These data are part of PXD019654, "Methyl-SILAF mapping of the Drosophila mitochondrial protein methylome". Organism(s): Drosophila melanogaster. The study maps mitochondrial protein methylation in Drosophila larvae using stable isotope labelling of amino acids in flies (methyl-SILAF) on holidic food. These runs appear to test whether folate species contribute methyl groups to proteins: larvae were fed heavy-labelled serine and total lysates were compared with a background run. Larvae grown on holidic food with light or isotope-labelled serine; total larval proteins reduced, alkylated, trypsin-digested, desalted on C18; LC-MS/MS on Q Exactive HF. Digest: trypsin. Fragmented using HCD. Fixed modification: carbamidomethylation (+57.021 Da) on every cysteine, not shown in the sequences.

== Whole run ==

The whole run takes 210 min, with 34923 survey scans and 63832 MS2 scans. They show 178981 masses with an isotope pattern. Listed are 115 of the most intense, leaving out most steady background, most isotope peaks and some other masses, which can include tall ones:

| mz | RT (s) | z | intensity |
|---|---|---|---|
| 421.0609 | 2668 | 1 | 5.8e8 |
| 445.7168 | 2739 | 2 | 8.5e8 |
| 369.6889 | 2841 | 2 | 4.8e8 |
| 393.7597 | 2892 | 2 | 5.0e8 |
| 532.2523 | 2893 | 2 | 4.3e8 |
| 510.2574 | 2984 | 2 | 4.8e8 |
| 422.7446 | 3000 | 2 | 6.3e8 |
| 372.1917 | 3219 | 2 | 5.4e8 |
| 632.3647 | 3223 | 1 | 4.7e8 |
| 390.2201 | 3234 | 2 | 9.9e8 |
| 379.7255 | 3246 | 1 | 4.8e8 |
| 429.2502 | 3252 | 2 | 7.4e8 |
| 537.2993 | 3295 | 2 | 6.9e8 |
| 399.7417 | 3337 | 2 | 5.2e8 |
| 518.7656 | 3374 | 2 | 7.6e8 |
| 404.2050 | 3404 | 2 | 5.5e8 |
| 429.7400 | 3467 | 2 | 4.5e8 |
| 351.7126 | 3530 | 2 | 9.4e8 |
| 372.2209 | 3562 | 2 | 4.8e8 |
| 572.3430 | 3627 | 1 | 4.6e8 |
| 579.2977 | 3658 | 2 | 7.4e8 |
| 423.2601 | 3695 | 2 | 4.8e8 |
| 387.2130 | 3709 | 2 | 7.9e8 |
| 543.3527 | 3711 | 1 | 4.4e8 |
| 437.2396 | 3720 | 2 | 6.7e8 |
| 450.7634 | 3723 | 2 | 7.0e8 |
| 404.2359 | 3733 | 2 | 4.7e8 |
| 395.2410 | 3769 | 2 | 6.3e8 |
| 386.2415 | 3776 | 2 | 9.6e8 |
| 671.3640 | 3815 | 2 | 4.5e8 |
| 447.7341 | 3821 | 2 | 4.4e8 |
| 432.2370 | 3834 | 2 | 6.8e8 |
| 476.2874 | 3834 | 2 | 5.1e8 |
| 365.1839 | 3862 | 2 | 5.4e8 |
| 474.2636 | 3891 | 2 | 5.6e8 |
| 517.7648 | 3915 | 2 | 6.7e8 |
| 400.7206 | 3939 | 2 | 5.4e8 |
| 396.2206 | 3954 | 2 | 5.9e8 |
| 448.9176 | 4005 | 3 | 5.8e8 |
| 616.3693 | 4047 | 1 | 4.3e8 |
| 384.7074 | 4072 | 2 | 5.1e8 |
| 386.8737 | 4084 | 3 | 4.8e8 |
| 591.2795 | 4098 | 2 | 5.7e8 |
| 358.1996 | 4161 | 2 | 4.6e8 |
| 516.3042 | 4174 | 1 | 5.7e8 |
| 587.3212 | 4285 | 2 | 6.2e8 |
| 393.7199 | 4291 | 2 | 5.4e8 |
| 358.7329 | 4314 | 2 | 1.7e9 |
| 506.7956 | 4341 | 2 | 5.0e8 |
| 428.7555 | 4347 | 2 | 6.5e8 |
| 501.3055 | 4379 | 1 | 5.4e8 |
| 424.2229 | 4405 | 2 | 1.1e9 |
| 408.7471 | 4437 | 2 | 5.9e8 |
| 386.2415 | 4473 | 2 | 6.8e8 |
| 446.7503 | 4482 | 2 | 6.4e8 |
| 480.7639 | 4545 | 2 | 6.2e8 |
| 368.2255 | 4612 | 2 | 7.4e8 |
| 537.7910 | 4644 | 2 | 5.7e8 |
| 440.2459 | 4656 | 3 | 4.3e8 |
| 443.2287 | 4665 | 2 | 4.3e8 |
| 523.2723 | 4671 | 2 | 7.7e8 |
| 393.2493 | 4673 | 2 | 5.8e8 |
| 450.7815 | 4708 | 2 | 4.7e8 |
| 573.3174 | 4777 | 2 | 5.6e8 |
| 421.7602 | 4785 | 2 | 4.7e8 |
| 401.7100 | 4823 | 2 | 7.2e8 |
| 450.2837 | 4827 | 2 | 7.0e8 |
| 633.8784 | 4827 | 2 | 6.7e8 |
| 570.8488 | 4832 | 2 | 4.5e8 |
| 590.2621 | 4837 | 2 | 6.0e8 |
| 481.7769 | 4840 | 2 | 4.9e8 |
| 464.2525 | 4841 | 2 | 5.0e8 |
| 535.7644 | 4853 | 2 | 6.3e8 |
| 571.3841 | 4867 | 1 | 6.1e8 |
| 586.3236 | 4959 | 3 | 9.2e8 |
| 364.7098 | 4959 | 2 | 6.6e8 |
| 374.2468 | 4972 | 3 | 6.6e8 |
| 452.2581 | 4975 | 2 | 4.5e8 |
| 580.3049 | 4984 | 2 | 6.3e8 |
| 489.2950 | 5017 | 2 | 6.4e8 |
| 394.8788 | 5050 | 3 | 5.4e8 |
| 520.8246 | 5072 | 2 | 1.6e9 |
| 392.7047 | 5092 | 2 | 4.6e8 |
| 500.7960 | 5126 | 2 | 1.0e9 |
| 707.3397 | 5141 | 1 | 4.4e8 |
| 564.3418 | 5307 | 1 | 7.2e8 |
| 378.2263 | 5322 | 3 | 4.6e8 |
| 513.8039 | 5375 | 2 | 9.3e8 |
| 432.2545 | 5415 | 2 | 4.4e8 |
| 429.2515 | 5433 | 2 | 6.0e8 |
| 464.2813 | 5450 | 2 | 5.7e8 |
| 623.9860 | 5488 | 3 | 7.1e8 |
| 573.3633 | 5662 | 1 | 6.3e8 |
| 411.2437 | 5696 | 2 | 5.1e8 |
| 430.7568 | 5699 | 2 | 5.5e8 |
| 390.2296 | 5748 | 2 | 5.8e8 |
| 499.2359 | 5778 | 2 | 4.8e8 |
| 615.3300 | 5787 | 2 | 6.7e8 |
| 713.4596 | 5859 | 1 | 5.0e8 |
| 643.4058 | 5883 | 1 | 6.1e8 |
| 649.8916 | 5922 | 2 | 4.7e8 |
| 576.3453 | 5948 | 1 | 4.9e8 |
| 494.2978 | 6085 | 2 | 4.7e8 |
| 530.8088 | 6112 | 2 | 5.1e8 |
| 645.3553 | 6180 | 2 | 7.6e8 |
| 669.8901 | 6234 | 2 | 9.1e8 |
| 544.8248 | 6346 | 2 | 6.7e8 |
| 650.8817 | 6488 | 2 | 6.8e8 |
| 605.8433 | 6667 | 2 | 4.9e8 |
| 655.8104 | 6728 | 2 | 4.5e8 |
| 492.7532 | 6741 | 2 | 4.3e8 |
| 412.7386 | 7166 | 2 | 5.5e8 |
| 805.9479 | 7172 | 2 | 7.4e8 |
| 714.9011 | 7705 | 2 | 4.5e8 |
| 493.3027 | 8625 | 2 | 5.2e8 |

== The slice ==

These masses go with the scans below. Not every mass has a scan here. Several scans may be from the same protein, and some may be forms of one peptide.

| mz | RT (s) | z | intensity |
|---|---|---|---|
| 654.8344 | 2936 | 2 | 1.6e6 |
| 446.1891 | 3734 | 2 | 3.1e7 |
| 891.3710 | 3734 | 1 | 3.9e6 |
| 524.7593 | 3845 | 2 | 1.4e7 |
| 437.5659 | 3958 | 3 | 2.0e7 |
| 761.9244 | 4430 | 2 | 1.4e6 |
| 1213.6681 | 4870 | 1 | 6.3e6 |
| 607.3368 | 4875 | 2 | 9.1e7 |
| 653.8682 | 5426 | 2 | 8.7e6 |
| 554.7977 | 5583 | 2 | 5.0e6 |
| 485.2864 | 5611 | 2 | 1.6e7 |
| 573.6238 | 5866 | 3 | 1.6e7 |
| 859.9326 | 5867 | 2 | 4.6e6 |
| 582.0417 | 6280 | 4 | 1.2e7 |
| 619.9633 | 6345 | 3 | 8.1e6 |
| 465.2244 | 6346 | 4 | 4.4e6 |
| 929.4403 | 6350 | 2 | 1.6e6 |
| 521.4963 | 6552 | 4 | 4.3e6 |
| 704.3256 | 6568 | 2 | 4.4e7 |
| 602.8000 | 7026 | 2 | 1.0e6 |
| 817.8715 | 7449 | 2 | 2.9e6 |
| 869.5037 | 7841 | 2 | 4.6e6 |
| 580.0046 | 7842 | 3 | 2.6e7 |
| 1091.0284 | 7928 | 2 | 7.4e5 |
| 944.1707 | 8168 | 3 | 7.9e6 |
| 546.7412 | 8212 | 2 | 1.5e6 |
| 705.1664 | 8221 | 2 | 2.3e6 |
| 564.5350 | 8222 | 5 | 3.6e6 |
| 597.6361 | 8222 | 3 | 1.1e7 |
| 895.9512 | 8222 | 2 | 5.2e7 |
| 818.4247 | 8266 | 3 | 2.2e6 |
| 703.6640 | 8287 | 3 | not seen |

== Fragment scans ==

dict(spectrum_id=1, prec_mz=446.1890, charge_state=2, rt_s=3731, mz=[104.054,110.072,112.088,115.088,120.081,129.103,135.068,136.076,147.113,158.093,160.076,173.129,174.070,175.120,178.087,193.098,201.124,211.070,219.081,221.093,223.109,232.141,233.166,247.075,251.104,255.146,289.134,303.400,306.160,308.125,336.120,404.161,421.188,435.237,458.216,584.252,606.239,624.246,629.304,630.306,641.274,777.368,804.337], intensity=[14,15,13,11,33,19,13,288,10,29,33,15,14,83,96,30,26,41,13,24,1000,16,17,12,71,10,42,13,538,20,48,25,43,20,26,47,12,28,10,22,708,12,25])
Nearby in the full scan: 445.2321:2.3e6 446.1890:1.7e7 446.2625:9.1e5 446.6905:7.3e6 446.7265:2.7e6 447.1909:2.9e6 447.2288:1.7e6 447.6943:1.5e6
Putative peptide: SYGYDMR [almost certain]
Explained peaks:
* 175.120 = y1
* 306.160 = y2
* 421.188 = y3
* 584.252 = y4
* 641.274 = y5
* 804.337 = y6
* 251.104 = b2
* 308.125 = b3
* 158.093 = y1-NH3
* 289.134 = y2-NH3
* 404.161 = y3-NH3
* 624.246 = y5-NH3
* 223.109 = a2
* 193.098 = YG-CO internal
* 219.081 = DM-CO internal
* 221.093 = YG internal
* 247.075 = DM internal
* 336.120 = GYD internal
* 104.054 = imm M
* 112.088 = imm R-NH3
* 136.076 = imm Y

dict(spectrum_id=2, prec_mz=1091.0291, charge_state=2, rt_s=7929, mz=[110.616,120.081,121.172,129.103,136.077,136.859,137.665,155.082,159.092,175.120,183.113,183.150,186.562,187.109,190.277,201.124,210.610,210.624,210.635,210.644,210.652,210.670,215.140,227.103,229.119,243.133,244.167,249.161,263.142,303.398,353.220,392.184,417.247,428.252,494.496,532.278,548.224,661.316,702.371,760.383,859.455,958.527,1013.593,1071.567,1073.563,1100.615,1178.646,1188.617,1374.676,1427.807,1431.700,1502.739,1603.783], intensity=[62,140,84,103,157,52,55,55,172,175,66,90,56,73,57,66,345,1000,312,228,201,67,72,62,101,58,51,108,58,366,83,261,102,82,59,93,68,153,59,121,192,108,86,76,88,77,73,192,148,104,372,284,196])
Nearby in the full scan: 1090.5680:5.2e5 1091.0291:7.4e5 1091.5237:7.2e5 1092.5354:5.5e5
Putative peptide: IYDWTAGGETEVVVEDIER [almost certain]
Explained peaks:
* 175.120 = y1
* 417.247 = y3
* 532.278 = y4
* 661.316 = y5
* 760.383 = y6
* 859.455 = y7
* 958.527 = y8
* 1188.617 = y10
* 1374.676 = y12
* 1431.700 = y13
* 1502.739 = y14
* 1603.783 = y15
* 392.184 = b3
* 249.161 = a2
* 136.077 = imm Y
* 159.092 = imm W

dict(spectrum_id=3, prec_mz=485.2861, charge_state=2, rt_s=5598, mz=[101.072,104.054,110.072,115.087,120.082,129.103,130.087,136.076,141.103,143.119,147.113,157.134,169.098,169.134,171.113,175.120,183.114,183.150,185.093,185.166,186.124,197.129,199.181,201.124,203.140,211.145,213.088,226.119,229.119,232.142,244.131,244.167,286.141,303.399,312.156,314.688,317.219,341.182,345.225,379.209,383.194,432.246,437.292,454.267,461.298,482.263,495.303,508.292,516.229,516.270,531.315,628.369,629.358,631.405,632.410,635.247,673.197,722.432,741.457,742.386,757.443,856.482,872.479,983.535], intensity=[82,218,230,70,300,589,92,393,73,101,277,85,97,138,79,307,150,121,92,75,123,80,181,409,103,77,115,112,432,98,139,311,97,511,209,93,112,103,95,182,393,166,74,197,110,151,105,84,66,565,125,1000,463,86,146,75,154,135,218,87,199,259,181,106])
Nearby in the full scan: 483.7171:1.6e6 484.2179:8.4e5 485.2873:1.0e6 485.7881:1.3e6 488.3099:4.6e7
Putative peptide: LDLPVDAVK [almost certain]
Explained peaks:
* 147.113 = y1
* 317.219 = y3
* 432.246 = y4
* 531.315 = y5
* 628.369 = y6
* 314.688 = y6++
* 741.457 = y7
* 856.482 = y8
* 229.119 = b2
* 129.103 = y1-H2O
* 130.087 = y1-NH3
* 201.124 = a2
* 286.141 = VDA internal
* 312.156 = PVD internal
* 383.194 = PVDA internal
* 482.263 = PVDAV internal

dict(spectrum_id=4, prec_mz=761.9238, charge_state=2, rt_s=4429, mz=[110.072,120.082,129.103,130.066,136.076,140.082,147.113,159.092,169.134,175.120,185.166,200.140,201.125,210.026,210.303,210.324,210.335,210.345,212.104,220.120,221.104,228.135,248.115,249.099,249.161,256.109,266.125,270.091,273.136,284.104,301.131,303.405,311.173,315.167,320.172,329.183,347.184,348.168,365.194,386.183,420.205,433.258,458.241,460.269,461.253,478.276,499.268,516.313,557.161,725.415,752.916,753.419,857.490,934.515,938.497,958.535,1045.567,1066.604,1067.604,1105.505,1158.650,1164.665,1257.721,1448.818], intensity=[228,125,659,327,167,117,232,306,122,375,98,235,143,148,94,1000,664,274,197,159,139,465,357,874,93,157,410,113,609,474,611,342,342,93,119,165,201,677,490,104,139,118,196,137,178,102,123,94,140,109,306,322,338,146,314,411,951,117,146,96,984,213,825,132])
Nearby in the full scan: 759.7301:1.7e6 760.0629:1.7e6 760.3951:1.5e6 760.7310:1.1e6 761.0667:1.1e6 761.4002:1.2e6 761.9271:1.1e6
Putative peptide: QHVLSTGQGVVLER [almost certain]
Explained peaks:
* 175.120 = y1
* 516.313 = y4
* 857.490 = y8
* 958.535 = y9
* 1045.567 = y10
* 1158.650 = y11
* 1257.721 = y12
* 266.125 = b2
* 365.194 = b3
* 478.276 = b4
* 248.115 = b2-H2O
* 249.099 = b2-NH3
* 347.184 = b3-H2O
* 348.168 = b3-NH3
* 460.269 = b4-H2O
* 461.253 = b4-NH3
* 752.916 = precursor-H2O++
* 201.125 = LS internal
* 110.072 = imm H
* 753.419 = precursor-H2O++ isotope

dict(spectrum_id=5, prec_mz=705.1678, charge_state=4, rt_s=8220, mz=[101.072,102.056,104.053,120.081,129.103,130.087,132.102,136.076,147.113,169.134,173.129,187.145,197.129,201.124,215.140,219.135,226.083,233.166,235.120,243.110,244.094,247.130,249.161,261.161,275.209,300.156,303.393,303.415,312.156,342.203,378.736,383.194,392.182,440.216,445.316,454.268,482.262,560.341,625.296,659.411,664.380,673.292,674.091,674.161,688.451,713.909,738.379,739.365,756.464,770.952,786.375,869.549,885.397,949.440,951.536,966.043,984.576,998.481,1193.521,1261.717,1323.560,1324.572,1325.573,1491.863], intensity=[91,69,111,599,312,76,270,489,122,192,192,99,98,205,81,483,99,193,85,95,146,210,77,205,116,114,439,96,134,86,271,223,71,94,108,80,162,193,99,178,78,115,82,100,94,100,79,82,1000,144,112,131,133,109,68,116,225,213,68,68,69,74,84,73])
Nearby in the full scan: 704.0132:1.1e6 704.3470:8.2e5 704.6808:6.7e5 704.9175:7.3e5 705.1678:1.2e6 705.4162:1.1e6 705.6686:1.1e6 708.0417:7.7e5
Putative peptide: QNTIGELLKPHLVIYLDLPVDAVKK as its M+1 isotope [highly likely]
Explained peaks:
* 147.113 = y1
* 275.209 = y2
* 445.316 = y4
* 560.341 = y5
* 659.411 = y6
* 756.464 = y7
* 378.736 = y7++
* 869.549 = y8
* 984.576 = y9
* 243.110 = b2
* 129.103 = y1-H2O
* 130.087 = y1-NH3
* 226.083 = b2-NH3
* 440.216 = b4-NH3
* 625.296 = b6-H2O
* 738.379 = b7-H2O
* 739.365 = b7-NH3
* 664.380 = b12-NH3++
* 713.909 = b13-NH3++
* 966.043 = b17-NH3++
* 101.072 = a1
* 300.156 = IGE internal
* 312.156 = PVD internal
* 342.203 = LDL internal
* 383.194 = PVDA internal
* 392.182 = YLD internal
* 482.262 = PVDAV internal
* 102.056 = imm E
* 136.076 = imm Y

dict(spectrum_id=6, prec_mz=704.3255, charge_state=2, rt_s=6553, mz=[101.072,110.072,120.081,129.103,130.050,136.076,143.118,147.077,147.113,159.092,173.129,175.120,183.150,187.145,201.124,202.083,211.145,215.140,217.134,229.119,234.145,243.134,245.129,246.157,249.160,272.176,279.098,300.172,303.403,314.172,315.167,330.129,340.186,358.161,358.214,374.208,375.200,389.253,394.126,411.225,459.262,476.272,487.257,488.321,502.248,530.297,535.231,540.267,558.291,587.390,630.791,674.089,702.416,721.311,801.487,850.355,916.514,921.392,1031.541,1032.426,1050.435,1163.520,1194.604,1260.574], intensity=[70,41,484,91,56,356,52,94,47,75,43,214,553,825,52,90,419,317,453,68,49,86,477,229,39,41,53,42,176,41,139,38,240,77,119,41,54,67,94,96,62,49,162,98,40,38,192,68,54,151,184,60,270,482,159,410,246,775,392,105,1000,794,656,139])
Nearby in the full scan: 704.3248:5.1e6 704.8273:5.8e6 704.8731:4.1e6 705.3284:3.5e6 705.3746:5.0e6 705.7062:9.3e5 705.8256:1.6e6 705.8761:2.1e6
Putative peptide: FPLEAEWCEAR [almost certain]
Explained peaks:
* 175.120 = y1
* 246.157 = y2
* 375.200 = y3
* 535.231 = y4
* 721.311 = y5
* 850.355 = y6
* 921.392 = y7
* 1050.435 = y8
* 1163.520 = y9
* 1260.574 = y10
* 630.791 = y10++
* 245.129 = b2
* 358.214 = b3
* 487.257 = b4
* 558.291 = b5
* 1032.426 = y8-H2O
* 217.134 = a2
* 459.262 = a4
* 530.297 = a5
* 183.150 = PL-CO internal
* 211.145 = PL internal
* 243.134 = LE internal
* 314.172 = LEA internal
* 330.129 = EAE internal
* 340.186 = PLE internal
* 411.225 = PLEA internal
* 540.267 = PLEAE internal
* 120.081 = imm F
* 159.092 = imm W
Likely interfering peptide: TLYDDVDVVTIR, charge 2, m/z 704.87; its peaks: b2 215.140, y3 389.253, y4 488.321, y5 587.390, y6 702.416, y7 801.487, y8 916.514, y9 1031.541, y10 1194.604

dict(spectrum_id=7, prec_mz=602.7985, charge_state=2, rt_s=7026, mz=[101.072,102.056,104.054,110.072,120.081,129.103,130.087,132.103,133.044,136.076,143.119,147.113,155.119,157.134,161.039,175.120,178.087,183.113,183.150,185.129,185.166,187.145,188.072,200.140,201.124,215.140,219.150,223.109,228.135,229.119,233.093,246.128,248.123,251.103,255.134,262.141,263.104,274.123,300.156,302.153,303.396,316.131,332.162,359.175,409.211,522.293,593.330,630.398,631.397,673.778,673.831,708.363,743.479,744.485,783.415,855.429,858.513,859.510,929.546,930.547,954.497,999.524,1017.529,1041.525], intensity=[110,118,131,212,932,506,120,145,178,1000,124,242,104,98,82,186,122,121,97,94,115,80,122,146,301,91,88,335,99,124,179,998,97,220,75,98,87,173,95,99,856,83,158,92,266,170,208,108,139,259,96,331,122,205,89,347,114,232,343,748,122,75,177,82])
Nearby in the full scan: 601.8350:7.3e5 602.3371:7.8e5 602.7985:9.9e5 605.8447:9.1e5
Putative peptide: YSVFN(+0.98)AIFDK [almost certain]
Explained peaks:
* 147.113 = y1
* 262.141 = y2
* 409.211 = y3
* 522.293 = y4
* 593.330 = y5
* 708.363 = y6
* 855.429 = y7
* 954.497 = y8
* 1041.525 = y9
* 251.103 = b2
* 129.103 = y1-H2O
* 130.087 = y1-NH3
* 233.093 = b2-H2O
* 332.162 = b3-H2O
* 223.109 = a2
* 300.156 = N(+0.98)AI internal
* 120.081 = imm F
* 136.076 = imm Y

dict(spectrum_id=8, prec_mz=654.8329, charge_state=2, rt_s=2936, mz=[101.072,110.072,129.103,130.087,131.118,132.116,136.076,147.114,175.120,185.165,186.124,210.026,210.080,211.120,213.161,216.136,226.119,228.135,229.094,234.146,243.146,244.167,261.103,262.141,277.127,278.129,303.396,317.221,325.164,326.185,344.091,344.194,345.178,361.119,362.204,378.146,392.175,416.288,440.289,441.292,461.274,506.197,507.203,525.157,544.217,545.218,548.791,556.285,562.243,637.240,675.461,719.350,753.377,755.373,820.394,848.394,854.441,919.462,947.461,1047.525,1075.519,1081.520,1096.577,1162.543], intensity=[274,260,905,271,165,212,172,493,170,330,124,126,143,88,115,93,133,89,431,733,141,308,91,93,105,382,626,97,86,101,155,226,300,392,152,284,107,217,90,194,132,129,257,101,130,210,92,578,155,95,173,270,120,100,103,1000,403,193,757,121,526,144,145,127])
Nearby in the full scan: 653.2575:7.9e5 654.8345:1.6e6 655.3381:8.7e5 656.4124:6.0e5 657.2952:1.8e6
Putative peptide: ARNVDYEVQSK [almost certain]
Explained peaks:
* 147.114 = y1
* 234.146 = y2
* 362.204 = y3
* 461.274 = y4
* 753.377 = y6
* 1081.520 = y9
* 556.285 = b5
* 719.350 = b6
* 848.394 = b7
* 947.461 = b8
* 1075.519 = b9
* 1162.543 = b10
* 129.103 = y1-H2O
* 130.087 = y1-NH3
* 216.136 = y2-H2O
* 344.194 = y3-H2O
* 345.178 = y3-NH3
* 211.120 = b2-NH3
* 325.164 = b3-NH3
* 820.394 = a7
* 919.462 = a8
* 1047.525 = a9
* 228.135 = VQ internal
* 101.072 = imm Q
* 136.076 = imm Y

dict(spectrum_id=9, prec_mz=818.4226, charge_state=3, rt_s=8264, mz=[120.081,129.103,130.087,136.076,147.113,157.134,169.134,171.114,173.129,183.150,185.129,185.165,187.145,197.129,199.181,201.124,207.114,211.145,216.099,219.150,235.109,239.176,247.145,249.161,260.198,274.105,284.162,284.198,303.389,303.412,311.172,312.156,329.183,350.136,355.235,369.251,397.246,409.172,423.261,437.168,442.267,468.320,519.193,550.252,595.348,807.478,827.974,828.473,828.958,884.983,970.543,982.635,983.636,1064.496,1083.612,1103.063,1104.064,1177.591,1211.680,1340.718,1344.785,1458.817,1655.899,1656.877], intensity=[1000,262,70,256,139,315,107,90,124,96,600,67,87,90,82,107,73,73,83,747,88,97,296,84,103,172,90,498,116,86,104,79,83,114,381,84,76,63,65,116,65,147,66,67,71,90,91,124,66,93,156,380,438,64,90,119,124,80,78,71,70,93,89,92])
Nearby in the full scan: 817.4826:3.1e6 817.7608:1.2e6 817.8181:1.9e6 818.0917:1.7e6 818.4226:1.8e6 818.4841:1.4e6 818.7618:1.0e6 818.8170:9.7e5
Putative peptide: VFSDAYLSDLEQLYKQQYLK as its M+2 isotope [almost certain]
Explained peaks:
* 147.113 = y1
* 260.198 = y2
* 423.261 = y3
* 807.478 = y6
* 970.543 = y7
* 1083.612 = y8
* 1211.680 = y9
* 1340.718 = y10
* 884.983 = y14++
* 1103.063 = y18++
* 247.145 = b2
* 129.103 = y1-H2O
* 130.087 = y1-NH3
* 219.150 = a2
* 274.105 = SDA internal
* 350.136 = FSD internal
* 437.168 = SDAY internal
* 120.081 = imm F
* 136.076 = imm Y

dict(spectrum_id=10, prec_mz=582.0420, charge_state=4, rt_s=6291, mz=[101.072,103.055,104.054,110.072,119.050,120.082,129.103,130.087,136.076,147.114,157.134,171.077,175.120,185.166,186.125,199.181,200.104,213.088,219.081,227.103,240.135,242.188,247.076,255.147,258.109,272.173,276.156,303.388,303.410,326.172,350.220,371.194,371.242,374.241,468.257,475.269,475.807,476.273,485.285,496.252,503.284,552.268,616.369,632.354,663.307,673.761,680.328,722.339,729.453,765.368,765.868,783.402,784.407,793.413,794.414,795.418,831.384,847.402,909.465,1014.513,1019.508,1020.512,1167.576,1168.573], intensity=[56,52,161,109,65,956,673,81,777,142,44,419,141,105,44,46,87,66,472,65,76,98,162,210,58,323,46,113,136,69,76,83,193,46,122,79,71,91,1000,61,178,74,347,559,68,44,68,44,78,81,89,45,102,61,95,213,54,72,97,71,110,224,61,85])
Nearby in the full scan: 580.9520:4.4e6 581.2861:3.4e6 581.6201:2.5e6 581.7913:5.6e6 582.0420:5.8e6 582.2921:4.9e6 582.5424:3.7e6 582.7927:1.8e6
Putative peptide: IKYCHEKPDLMNYFNVPR as its M+1 isotope [almost certain]
Explained peaks:
* 175.120 = y1
* 272.173 = y2
* 371.242 = y3
* 186.125 = y3++
* 485.285 = y4
* 632.354 = y5
* 795.418 = y6
* 909.465 = y7
* 242.188 = b2
* 831.384 = b6
* 765.368 = b12++
* 255.147 = y2-NH3
* 468.257 = y4-NH3
* 213.088 = PD internal
* 326.172 = PDL internal
* 104.054 = imm M
* 110.072 = imm H
* 120.082 = imm F
* 136.076 = imm Y
* 765.868 = b12++ isotope

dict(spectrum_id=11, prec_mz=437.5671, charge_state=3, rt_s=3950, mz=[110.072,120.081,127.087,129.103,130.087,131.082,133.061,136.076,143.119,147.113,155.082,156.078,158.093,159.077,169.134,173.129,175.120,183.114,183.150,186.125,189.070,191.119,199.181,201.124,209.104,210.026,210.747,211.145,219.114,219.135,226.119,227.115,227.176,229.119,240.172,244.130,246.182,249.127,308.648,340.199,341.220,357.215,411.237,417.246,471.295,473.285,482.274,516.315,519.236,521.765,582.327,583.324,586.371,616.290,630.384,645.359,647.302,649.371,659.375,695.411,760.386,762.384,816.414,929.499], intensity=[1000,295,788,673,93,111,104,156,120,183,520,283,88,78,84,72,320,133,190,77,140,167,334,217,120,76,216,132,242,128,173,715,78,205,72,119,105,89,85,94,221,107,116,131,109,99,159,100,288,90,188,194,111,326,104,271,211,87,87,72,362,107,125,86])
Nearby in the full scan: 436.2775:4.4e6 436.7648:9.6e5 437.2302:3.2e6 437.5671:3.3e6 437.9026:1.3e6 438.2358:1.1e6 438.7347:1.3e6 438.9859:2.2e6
Putative peptide: KLDPQLPPSCR [highly likely]
Explained peaks:
* 175.120 = y1
* 519.236 = y4
* 616.290 = y5
* 308.648 = y5++
* 357.215 = b3
* 582.327 = b5
* 695.411 = b6
* 158.093 = y1-NH3

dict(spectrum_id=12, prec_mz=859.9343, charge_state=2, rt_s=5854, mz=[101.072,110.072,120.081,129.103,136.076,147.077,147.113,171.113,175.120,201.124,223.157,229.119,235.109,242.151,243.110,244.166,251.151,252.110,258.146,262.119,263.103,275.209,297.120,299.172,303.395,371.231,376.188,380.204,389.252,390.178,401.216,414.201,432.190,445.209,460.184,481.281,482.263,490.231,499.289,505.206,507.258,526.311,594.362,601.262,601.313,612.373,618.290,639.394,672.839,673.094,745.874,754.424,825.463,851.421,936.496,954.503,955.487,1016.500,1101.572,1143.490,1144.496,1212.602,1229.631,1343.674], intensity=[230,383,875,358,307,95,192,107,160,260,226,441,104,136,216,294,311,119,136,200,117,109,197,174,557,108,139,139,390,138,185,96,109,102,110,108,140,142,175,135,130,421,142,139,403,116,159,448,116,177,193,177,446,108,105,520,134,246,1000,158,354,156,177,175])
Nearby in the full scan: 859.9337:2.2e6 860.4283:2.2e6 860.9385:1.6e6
Putative peptide: IDFNQFEADIHNKK [almost certain]
Explained peaks:
* 147.113 = y1
* 275.209 = y2
* 389.252 = y3
* 526.311 = y4
* 639.394 = y5
* 754.424 = y6
* 825.463 = y7
* 954.503 = y8
* 1101.572 = y9
* 1229.631 = y10
* 1343.674 = y11
* 745.874 = y12++
* 229.119 = b2
* 376.188 = b3
* 490.231 = b4
* 618.290 = b5
* 129.103 = y1-H2O
* 936.496 = y8-H2O
* 1212.602 = y10-NH3
* 601.262 = b5-NH3
* 201.124 = a2
* 851.421 = precursor-NH3++
* 223.157 = IH-CO internal
* 235.109 = DF-CO internal
* 243.110 = NQ internal
* 251.151 = IH internal
* 252.110 = HN internal
* 262.119 = FN internal
* 263.103 = DF internal
* 380.204 = HNK internal
* 390.178 = FNQ internal
* 505.206 = DFNQ internal
* 101.072 = imm Q
* 110.072 = imm H
* 120.081 = imm F

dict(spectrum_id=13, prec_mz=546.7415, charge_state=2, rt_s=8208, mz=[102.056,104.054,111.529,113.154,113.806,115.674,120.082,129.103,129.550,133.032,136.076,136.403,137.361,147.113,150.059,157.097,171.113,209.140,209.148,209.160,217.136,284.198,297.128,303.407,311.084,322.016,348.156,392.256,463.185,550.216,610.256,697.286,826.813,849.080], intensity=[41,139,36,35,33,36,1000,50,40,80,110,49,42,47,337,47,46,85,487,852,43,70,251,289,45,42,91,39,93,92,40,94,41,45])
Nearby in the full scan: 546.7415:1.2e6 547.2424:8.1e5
Putative peptide: SPYSDFVFM [almost certain]
Explained peaks:
* 150.059 = y1
* 297.128 = y2
* 348.156 = b3
* 550.216 = b5
* 697.286 = b6
* 157.097 = a2
* 463.185 = PYSD internal
* 610.256 = PYSDF internal
* 104.054 = imm M
* 120.082 = imm F
* 136.076 = imm Y

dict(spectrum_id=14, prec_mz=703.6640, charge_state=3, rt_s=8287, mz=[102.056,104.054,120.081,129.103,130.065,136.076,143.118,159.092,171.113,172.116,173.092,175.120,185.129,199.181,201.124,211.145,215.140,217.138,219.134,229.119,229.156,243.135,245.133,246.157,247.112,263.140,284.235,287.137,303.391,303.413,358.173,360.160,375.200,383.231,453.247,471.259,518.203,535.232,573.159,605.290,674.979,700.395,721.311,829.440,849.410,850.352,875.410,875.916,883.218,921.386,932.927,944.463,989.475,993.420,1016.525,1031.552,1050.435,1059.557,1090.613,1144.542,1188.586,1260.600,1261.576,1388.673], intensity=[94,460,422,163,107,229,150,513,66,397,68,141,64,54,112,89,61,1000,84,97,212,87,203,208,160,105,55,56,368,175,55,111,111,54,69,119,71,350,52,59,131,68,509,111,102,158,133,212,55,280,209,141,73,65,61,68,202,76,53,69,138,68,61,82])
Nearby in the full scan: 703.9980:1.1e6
Compared with scan 6, this peptide measures about 701.33 Da heavier. The peaks in common include scan 6's y1, y2, y3, y4, y5, y6, y7 and y8. Moved by the same mass: that scan's b3 to 1059.557 (b8 here), b4 to 1188.586 (b9 here).
Putative peptide: MLDWRFPLEAEWCEAR [almost certain]
Explained peaks:
* 175.120 = y1
* 246.157 = y2
* 375.200 = y3
* 535.232 = y4
* 721.311 = y5
* 850.352 = y6
* 921.386 = y7
* 1050.435 = y8
* 875.410 = y13++
* 932.927 = y14++
* 989.475 = y15++
* 245.133 = b2
* 360.160 = b3
* 849.410 = b6
* 1059.557 = b8
* 1188.586 = b9
* 1388.673 = b11
* 358.173 = y3-NH3
* 518.203 = y4-NH3
* 217.138 = a2
* 1031.552 = a8
* 201.124 = LD-CO internal
* 211.145 = PL internal
* 215.140 = LE-CO internal
* 229.119 = LD internal
* 243.135 = LE internal
* 102.056 = imm E
* 104.054 = imm M
* 120.081 = imm F
* 159.092 = imm W
* 875.916 = y13++ isotope

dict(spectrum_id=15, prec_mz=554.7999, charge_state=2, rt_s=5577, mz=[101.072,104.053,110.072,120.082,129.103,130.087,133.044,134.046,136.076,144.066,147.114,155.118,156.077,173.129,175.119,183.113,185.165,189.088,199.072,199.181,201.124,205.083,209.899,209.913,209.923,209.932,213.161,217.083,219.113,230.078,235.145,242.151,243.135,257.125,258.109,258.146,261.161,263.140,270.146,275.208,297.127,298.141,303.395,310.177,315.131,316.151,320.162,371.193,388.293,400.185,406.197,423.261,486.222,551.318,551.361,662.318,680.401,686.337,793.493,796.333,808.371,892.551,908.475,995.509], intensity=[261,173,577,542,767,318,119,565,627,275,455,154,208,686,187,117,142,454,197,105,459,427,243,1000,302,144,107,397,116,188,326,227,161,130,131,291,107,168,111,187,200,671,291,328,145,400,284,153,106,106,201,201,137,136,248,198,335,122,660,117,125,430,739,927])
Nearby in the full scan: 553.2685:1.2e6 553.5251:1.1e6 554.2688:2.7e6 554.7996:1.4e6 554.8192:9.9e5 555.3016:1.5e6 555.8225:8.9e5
Putative peptide: LSDLEQLYK [almost certain]
Explained peaks:
* 147.114 = y1
* 310.177 = y2
* 423.261 = y3
* 551.318 = y4
* 908.475 = y7
* 995.509 = y8
* 201.124 = b2
* 316.151 = b3
* 686.337 = b6
* 129.103 = y1-H2O
* 130.087 = y1-NH3
* 183.113 = b2-H2O
* 298.141 = b3-H2O
* 173.129 = a2
* 371.193 = LEQ internal
* 486.222 = DLEQ internal
* 101.072 = imm Q
* 136.076 = imm Y

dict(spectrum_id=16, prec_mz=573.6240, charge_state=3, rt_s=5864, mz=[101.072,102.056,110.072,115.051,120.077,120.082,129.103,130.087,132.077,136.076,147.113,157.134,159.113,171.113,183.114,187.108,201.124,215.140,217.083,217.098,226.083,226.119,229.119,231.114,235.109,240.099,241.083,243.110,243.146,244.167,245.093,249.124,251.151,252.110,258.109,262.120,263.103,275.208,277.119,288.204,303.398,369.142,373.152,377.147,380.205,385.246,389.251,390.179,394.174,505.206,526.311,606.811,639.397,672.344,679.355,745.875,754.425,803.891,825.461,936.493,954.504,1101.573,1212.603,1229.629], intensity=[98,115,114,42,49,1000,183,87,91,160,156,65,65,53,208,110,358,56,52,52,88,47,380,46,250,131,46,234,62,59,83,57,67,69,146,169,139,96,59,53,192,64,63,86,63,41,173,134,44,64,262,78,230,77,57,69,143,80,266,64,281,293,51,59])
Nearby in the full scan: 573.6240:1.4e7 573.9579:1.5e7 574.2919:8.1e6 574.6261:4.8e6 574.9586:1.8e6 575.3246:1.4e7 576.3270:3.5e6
Same neutral mass as scan 12, in a different charge state and at about the same time. Recurring here: scan 12's y4, y5, y6, y7, y8, y9, y10 and y12++.
Putative peptide: IDFNQFEADIHNKK [almost certain]
Explained peaks:
* 147.113 = y1
* 275.208 = y2
* 389.251 = y3
* 526.311 = y4
* 639.397 = y5
* 754.425 = y6
* 825.461 = y7
* 954.504 = y8
* 1101.573 = y9
* 1229.629 = y10
* 672.344 = y11++
* 745.875 = y12++
* 229.119 = b2
* 129.103 = y1-H2O
* 130.087 = y1-NH3
* 936.493 = y8-H2O
* 1212.603 = y10-NH3
* 606.811 = y10-NH3++
* 201.124 = a2
* 235.109 = DF-CO internal
* 243.110 = NQ internal
* 243.146 = NK internal
* 249.124 = FE-CO internal
* 251.151 = IH internal
* 252.110 = HN internal
* 262.120 = FN internal
* 263.103 = DF internal
* 277.119 = FE internal
* 377.147 = DFN internal
* 380.205 = HNK internal
* 390.179 = FNQ internal
* 505.206 = DFNQ internal
* 101.072 = imm Q
* 102.056 = imm E
* 110.072 = imm H
* 120.082 = imm F

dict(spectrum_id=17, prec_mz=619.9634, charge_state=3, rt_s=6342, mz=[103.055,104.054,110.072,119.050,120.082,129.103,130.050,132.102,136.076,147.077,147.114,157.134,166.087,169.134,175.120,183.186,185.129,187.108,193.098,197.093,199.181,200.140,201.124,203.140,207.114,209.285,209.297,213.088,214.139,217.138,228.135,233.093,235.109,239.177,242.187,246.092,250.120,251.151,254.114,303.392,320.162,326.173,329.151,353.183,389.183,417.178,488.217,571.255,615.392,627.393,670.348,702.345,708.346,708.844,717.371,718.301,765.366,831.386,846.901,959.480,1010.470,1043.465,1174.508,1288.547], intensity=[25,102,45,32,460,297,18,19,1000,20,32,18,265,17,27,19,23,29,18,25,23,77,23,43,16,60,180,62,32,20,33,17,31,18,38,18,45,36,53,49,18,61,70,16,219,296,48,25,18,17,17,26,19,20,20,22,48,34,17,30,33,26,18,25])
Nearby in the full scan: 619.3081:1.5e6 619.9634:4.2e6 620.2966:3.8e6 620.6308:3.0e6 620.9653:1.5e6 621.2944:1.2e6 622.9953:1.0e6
Putative peptide: IKYCHEKPDLMNYF [almost certain]
Explained peaks:
* 166.087 = y1
* 329.151 = y2
* 242.187 = b2
* 702.345 = b5
* 831.386 = b6
* 959.480 = b7
* 708.346 = b11++
* 765.366 = b12++
* 846.901 = b13++
* 1010.470 = y8-NH3
* 213.088 = PD internal
* 246.092 = MN internal
* 326.173 = PDL internal
* 571.255 = PDLMN internal
* 104.054 = imm M
* 110.072 = imm H
* 120.082 = imm F
* 136.076 = imm Y
* 708.844 = b11++ isotope

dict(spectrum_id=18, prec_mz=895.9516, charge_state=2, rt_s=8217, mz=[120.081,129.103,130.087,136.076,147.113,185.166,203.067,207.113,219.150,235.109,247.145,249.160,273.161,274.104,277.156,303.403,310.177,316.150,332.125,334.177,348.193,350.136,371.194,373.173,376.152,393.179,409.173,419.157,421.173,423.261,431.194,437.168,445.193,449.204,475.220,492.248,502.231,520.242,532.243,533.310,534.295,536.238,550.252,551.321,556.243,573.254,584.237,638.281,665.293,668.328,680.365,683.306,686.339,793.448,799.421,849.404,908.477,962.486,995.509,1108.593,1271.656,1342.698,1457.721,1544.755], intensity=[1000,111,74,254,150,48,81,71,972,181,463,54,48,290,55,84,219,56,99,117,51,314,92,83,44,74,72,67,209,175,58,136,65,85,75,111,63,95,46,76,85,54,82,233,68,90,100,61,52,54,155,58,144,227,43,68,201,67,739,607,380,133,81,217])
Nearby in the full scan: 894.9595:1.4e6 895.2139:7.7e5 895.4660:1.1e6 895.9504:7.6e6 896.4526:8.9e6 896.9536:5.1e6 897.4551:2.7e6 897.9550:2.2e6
Against scan 15, this peptide measures about 682.30 Da heavier. Shared peaks include that scan's y1, y2, y3, y4, y7 and y8.
Putative peptide: VFSDAYLSDLEQLYK [almost certain]
Explained peaks:
* 147.113 = y1
* 310.177 = y2
* 423.261 = y3
* 551.321 = y4
* 680.365 = y5
* 793.448 = y6
* 908.477 = y7
* 995.509 = y8
* 1108.593 = y9
* 1271.656 = y10
* 1342.698 = y11
* 1457.721 = y12
* 1544.755 = y13
* 247.145 = b2
* 334.177 = b3
* 449.204 = b4
* 520.242 = b5
* 683.306 = b6
* 129.103 = y1-H2O
* 130.087 = y1-NH3
* 533.310 = y4-H2O
* 534.295 = y4-NH3
* 431.194 = b4-H2O
* 502.231 = b5-H2O
* 665.293 = b6-H2O
* 219.150 = a2
* 492.248 = a5
* 203.067 = SD internal
* 207.113 = FS-CO internal
* 235.109 = FS internal
* 249.160 = YL-CO internal
* 274.104 = SDA internal
* 277.156 = YL internal
* 316.150 = LSD internal
* 332.125 = FSD-H2O internal
* 348.193 = AYL internal
* 350.136 = FSD internal
* 371.194 = LEQ internal
* 421.173 = FSDA internal
* 437.168 = SDAY internal
* 445.193 = SDLE internal
* 120.081 = imm F
* 136.076 = imm Y

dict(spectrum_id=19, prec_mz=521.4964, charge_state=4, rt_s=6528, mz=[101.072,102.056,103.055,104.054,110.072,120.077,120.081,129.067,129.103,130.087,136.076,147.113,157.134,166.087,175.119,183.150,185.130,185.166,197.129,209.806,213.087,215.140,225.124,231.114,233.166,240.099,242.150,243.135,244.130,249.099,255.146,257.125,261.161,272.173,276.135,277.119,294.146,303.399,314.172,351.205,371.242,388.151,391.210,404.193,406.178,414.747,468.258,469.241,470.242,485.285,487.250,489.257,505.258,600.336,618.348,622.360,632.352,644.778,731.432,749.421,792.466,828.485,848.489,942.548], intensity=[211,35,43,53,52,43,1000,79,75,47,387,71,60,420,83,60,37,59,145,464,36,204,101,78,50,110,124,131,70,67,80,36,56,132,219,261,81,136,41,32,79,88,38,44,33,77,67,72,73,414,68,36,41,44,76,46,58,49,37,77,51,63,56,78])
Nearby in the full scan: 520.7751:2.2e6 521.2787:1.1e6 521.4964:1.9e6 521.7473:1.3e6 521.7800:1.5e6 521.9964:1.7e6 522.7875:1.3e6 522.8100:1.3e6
Putative peptide: YCHEKPDLMNYFNVPR [highly likely]
Explained peaks:
* 175.119 = y1
* 272.173 = y2
* 371.242 = y3
* 485.285 = y4
* 632.352 = y5
* 644.778 = b10++
* 255.146 = y2-NH3
* 468.258 = y4-NH3
* 102.056 = imm E
* 104.054 = imm M
* 110.072 = imm H
* 120.081 = imm F
* 136.076 = imm Y

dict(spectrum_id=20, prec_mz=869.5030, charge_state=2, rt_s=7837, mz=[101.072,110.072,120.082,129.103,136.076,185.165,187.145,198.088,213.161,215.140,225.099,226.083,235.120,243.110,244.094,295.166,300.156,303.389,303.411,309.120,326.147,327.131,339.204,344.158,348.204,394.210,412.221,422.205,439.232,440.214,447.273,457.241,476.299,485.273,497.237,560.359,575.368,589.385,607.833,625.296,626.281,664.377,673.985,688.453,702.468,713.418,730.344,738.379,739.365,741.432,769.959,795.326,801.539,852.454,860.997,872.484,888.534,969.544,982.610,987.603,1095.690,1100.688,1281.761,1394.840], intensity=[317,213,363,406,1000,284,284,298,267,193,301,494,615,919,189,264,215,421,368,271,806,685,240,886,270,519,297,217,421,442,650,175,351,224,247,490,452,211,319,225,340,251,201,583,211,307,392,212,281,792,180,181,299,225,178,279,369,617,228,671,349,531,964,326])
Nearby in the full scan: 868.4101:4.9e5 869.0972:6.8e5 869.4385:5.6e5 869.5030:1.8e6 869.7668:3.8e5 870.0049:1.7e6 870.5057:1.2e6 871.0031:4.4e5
Putative peptide: QNTIGELLKPHLVIY [almost certain]
Explained peaks:
* 295.166 = y2
* 741.432 = y6
* 982.610 = y8
* 1095.690 = y9
* 1281.761 = y11
* 1394.840 = y12
* 243.110 = b2
* 344.158 = b3
* 457.241 = b4
* 225.099 = b2-H2O
* 226.083 = b2-NH3
* 326.147 = b3-H2O
* 327.131 = b3-NH3
* 439.232 = b4-H2O
* 440.214 = b4-NH3
* 497.237 = b5-NH3
* 625.296 = b6-H2O
* 626.281 = b6-NH3
* 738.379 = b7-H2O
* 739.365 = b7-NH3
* 852.454 = b8-NH3
* 607.833 = b11-NH3++
* 664.377 = b12-NH3++
* 713.418 = b13-H2O++
* 769.959 = b14-H2O++
* 101.072 = a1
* 185.165 = LV-CO internal
* 187.145 = TI-CO internal
* 213.161 = LV internal
* 215.140 = TI internal
* 235.120 = PH internal
* 300.156 = IGE internal
* 348.204 = PHL internal
* 447.273 = PHLV internal
* 476.299 = LKPH internal
* 560.359 = PHLVI internal
* 110.072 = imm H
* 136.076 = imm Y

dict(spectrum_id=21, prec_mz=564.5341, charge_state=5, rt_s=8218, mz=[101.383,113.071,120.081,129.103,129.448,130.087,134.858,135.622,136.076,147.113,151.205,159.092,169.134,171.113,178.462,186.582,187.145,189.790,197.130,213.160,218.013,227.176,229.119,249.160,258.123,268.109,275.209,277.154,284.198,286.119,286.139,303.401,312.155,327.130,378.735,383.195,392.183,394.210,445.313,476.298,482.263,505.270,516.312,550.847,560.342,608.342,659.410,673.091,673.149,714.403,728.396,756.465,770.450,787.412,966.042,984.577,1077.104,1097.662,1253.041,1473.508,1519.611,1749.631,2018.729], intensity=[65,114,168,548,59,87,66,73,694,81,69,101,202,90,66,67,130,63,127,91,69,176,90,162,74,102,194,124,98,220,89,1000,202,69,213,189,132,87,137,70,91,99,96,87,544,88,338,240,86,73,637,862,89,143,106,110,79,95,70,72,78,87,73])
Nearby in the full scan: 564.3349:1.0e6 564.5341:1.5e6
Putative peptide: QNTIGELLKPHLVIYLDLPVDAVKK as its M+2 isotope [more likely than not]; or QN(+0.98)TIGELLKPHLVIYLDLPVDAVKK as its M+1 isotope [less likely]
Deamidation and a 13C precursor both add about 1 Da.
Explained peaks, assuming the first:
* 147.113 = y1
* 275.209 = y2
* 445.313 = y4
* 560.342 = y5
* 659.410 = y6
* 756.465 = y7
* 378.735 = y7++
* 984.577 = y9
* 1097.662 = y10
* 129.103 = y1-H2O
* 130.087 = y1-NH3
* 327.130 = b3-NH3
* 770.450 = b14-NH3++
* 966.042 = b17-NH3++
* 286.139 = VDA internal
* 312.155 = PVD internal
* 383.195 = PVDA internal
* 392.183 = YLD internal
* 476.298 = LKPH internal
* 482.263 = PVDAV internal
* 505.270 = IYLD internal
* 136.076 = imm Y

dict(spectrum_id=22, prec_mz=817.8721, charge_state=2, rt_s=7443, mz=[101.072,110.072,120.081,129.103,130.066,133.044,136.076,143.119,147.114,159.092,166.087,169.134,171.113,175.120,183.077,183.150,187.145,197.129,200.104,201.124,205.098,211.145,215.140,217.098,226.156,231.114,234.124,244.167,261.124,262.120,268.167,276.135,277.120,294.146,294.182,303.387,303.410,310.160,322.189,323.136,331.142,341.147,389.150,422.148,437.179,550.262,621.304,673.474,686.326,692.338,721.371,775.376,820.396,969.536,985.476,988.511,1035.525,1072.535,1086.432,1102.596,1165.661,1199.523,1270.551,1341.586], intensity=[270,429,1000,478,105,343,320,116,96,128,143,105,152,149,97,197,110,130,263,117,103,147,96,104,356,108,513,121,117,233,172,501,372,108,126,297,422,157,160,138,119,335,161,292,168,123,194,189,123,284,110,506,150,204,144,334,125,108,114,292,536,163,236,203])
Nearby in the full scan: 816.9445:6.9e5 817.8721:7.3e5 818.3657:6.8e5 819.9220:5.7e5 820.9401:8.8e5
Putative peptide: NFCLDPSHDLAAQF [almost certain]
Explained peaks:
* 166.087 = y1
* 294.146 = y2
* 985.476 = y9
* 262.120 = b2
* 422.148 = b3
* 1086.432 = b9
* 1199.523 = b10
* 1270.551 = b11
* 1341.586 = b12
* 276.135 = y2-H2O
* 277.120 = y2-NH3
* 234.124 = a2
* 389.150 = CLD internal
* 437.179 = DPSH internal
* 550.262 = PSHDL internal
* 621.304 = PSHDLA internal
* 101.072 = imm Q
* 110.072 = imm H
* 120.081 = imm F
* 133.044 = imm C(cam)

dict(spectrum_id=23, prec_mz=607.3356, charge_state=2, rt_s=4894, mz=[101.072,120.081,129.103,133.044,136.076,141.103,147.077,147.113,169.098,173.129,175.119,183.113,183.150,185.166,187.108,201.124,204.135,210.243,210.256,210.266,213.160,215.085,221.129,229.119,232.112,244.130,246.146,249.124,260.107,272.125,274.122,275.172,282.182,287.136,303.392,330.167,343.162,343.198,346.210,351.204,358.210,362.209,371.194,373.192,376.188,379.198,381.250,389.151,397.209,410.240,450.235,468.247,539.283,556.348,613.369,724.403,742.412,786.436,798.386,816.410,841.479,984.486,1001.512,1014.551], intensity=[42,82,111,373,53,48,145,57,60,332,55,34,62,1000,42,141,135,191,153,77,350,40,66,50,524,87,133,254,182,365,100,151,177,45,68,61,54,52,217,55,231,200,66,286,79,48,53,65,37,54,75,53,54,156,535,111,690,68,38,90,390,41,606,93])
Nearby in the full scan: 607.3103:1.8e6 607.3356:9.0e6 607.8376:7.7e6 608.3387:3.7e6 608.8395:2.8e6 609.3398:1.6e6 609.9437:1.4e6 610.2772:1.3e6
Putative peptide: VICVEGPIAAGK [almost certain]
Explained peaks:
* 147.113 = y1
* 204.135 = y2
* 275.172 = y3
* 346.210 = y4
* 556.348 = y6
* 613.369 = y7
* 742.412 = y8
* 841.479 = y9
* 1001.512 = y10
* 213.160 = b2
* 373.192 = b3
* 129.103 = y1-H2O
* 187.108 = y2-NH3
* 724.403 = y8-H2O
* 984.486 = y10-NH3
* 185.166 = a2
* 201.124 = VE-CO internal
* 229.119 = VE internal
* 232.112 = CV-CO internal
* 260.107 = CV internal
* 274.122 = IC internal
* 282.182 = PIA internal
* 389.151 = CVE internal
* 397.209 = EGPI internal
* 410.240 = PIAAG internal
* 133.044 = imm C(cam)

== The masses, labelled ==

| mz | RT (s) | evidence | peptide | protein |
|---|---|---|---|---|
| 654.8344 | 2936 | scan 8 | ARNVDYEVQSK | ND-42 |
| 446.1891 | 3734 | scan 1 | SYGYDMR | ND-42 |
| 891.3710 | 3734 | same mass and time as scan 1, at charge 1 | SYGYDMR | ND-42 |
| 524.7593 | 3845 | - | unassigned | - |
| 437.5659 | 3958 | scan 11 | KLDPQLPPSCR | ND-42 |
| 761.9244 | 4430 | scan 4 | QHVLSTGQGVVLER | ND-42 |
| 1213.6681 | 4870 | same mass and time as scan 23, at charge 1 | VICVEGPIAAGK | ND-42 |
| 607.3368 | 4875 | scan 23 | VICVEGPIAAGK | ND-42 |
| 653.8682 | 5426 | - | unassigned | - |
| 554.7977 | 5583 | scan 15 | LSDLEQLYK | ND-42 |
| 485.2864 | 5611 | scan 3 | LDLPVDAVK | ND-42 |
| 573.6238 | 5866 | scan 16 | IDFNQFEADIHNKK | ND-42 |
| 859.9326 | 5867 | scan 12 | IDFNQFEADIHNKK | ND-42 |
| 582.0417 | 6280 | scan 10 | IKYCHEKPDLMNYFNVPR as its M+1 isotope | ND-42 |
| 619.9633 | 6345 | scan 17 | IKYCHEKPDLMNYF | ND-42 |
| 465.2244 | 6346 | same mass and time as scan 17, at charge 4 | IKYCHEKPDLMNYF | ND-42 |
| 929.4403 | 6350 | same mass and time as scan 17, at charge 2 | IKYCHEKPDLMNYF | ND-42 |
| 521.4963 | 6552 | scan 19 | YCHEKPDLMNYFNVPR | ND-42 |
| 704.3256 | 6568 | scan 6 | FPLEAEWCEAR | ND-42 |
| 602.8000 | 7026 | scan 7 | YSVFN(+0.98)AIFDK | ND-42 |
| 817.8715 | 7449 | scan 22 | NFCLDPSHDLAAQF | ND-42 |
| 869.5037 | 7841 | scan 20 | QNTIGELLKPHLVIY | ND-42 |
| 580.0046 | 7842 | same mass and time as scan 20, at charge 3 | QNTIGELLKPHLVIY | ND-42 |
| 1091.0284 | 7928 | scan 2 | IYDWTAGGETEVVVEDIER | ND-42 |
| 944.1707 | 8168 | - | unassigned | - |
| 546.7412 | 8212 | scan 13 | SPYSDFVFM | ND-42 |
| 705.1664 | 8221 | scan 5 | QNTIGELLKPHLVIYLDLPVDAVKK as its M+1 isotope | ND-42 |
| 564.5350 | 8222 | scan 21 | QNTIGELLKPHLVIYLDLPVDAVKK as its M+2 isotope (uncertain) | ND-42 |
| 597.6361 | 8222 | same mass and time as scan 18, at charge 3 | VFSDAYLSDLEQLYK | ND-42 |
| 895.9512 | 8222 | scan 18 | VFSDAYLSDLEQLYK | ND-42 |
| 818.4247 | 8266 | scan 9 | VFSDAYLSDLEQLYKQQYLK as its M+2 isotope | ND-42 |
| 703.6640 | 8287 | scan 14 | MLDWRFPLEAEWCEAR | ND-42 |

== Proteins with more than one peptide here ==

- Scans 1, 2, 3, 4, 5, 6, 7, 8, 9, 10, 11, 12, 13, 14, 15, 16, 17, 18, 19, 20, 21, 22 and 23: 21 peptides of NADH dehydrogenase [ubiquinone] 1 alpha subcomplex subunit 10, mitochondrial (ND-42, P91929). These scans cover residues 64-73, 84-95, 123-140, 146-159, 176-198, 220-244, 248-278 and 288-354 of its 407 residues.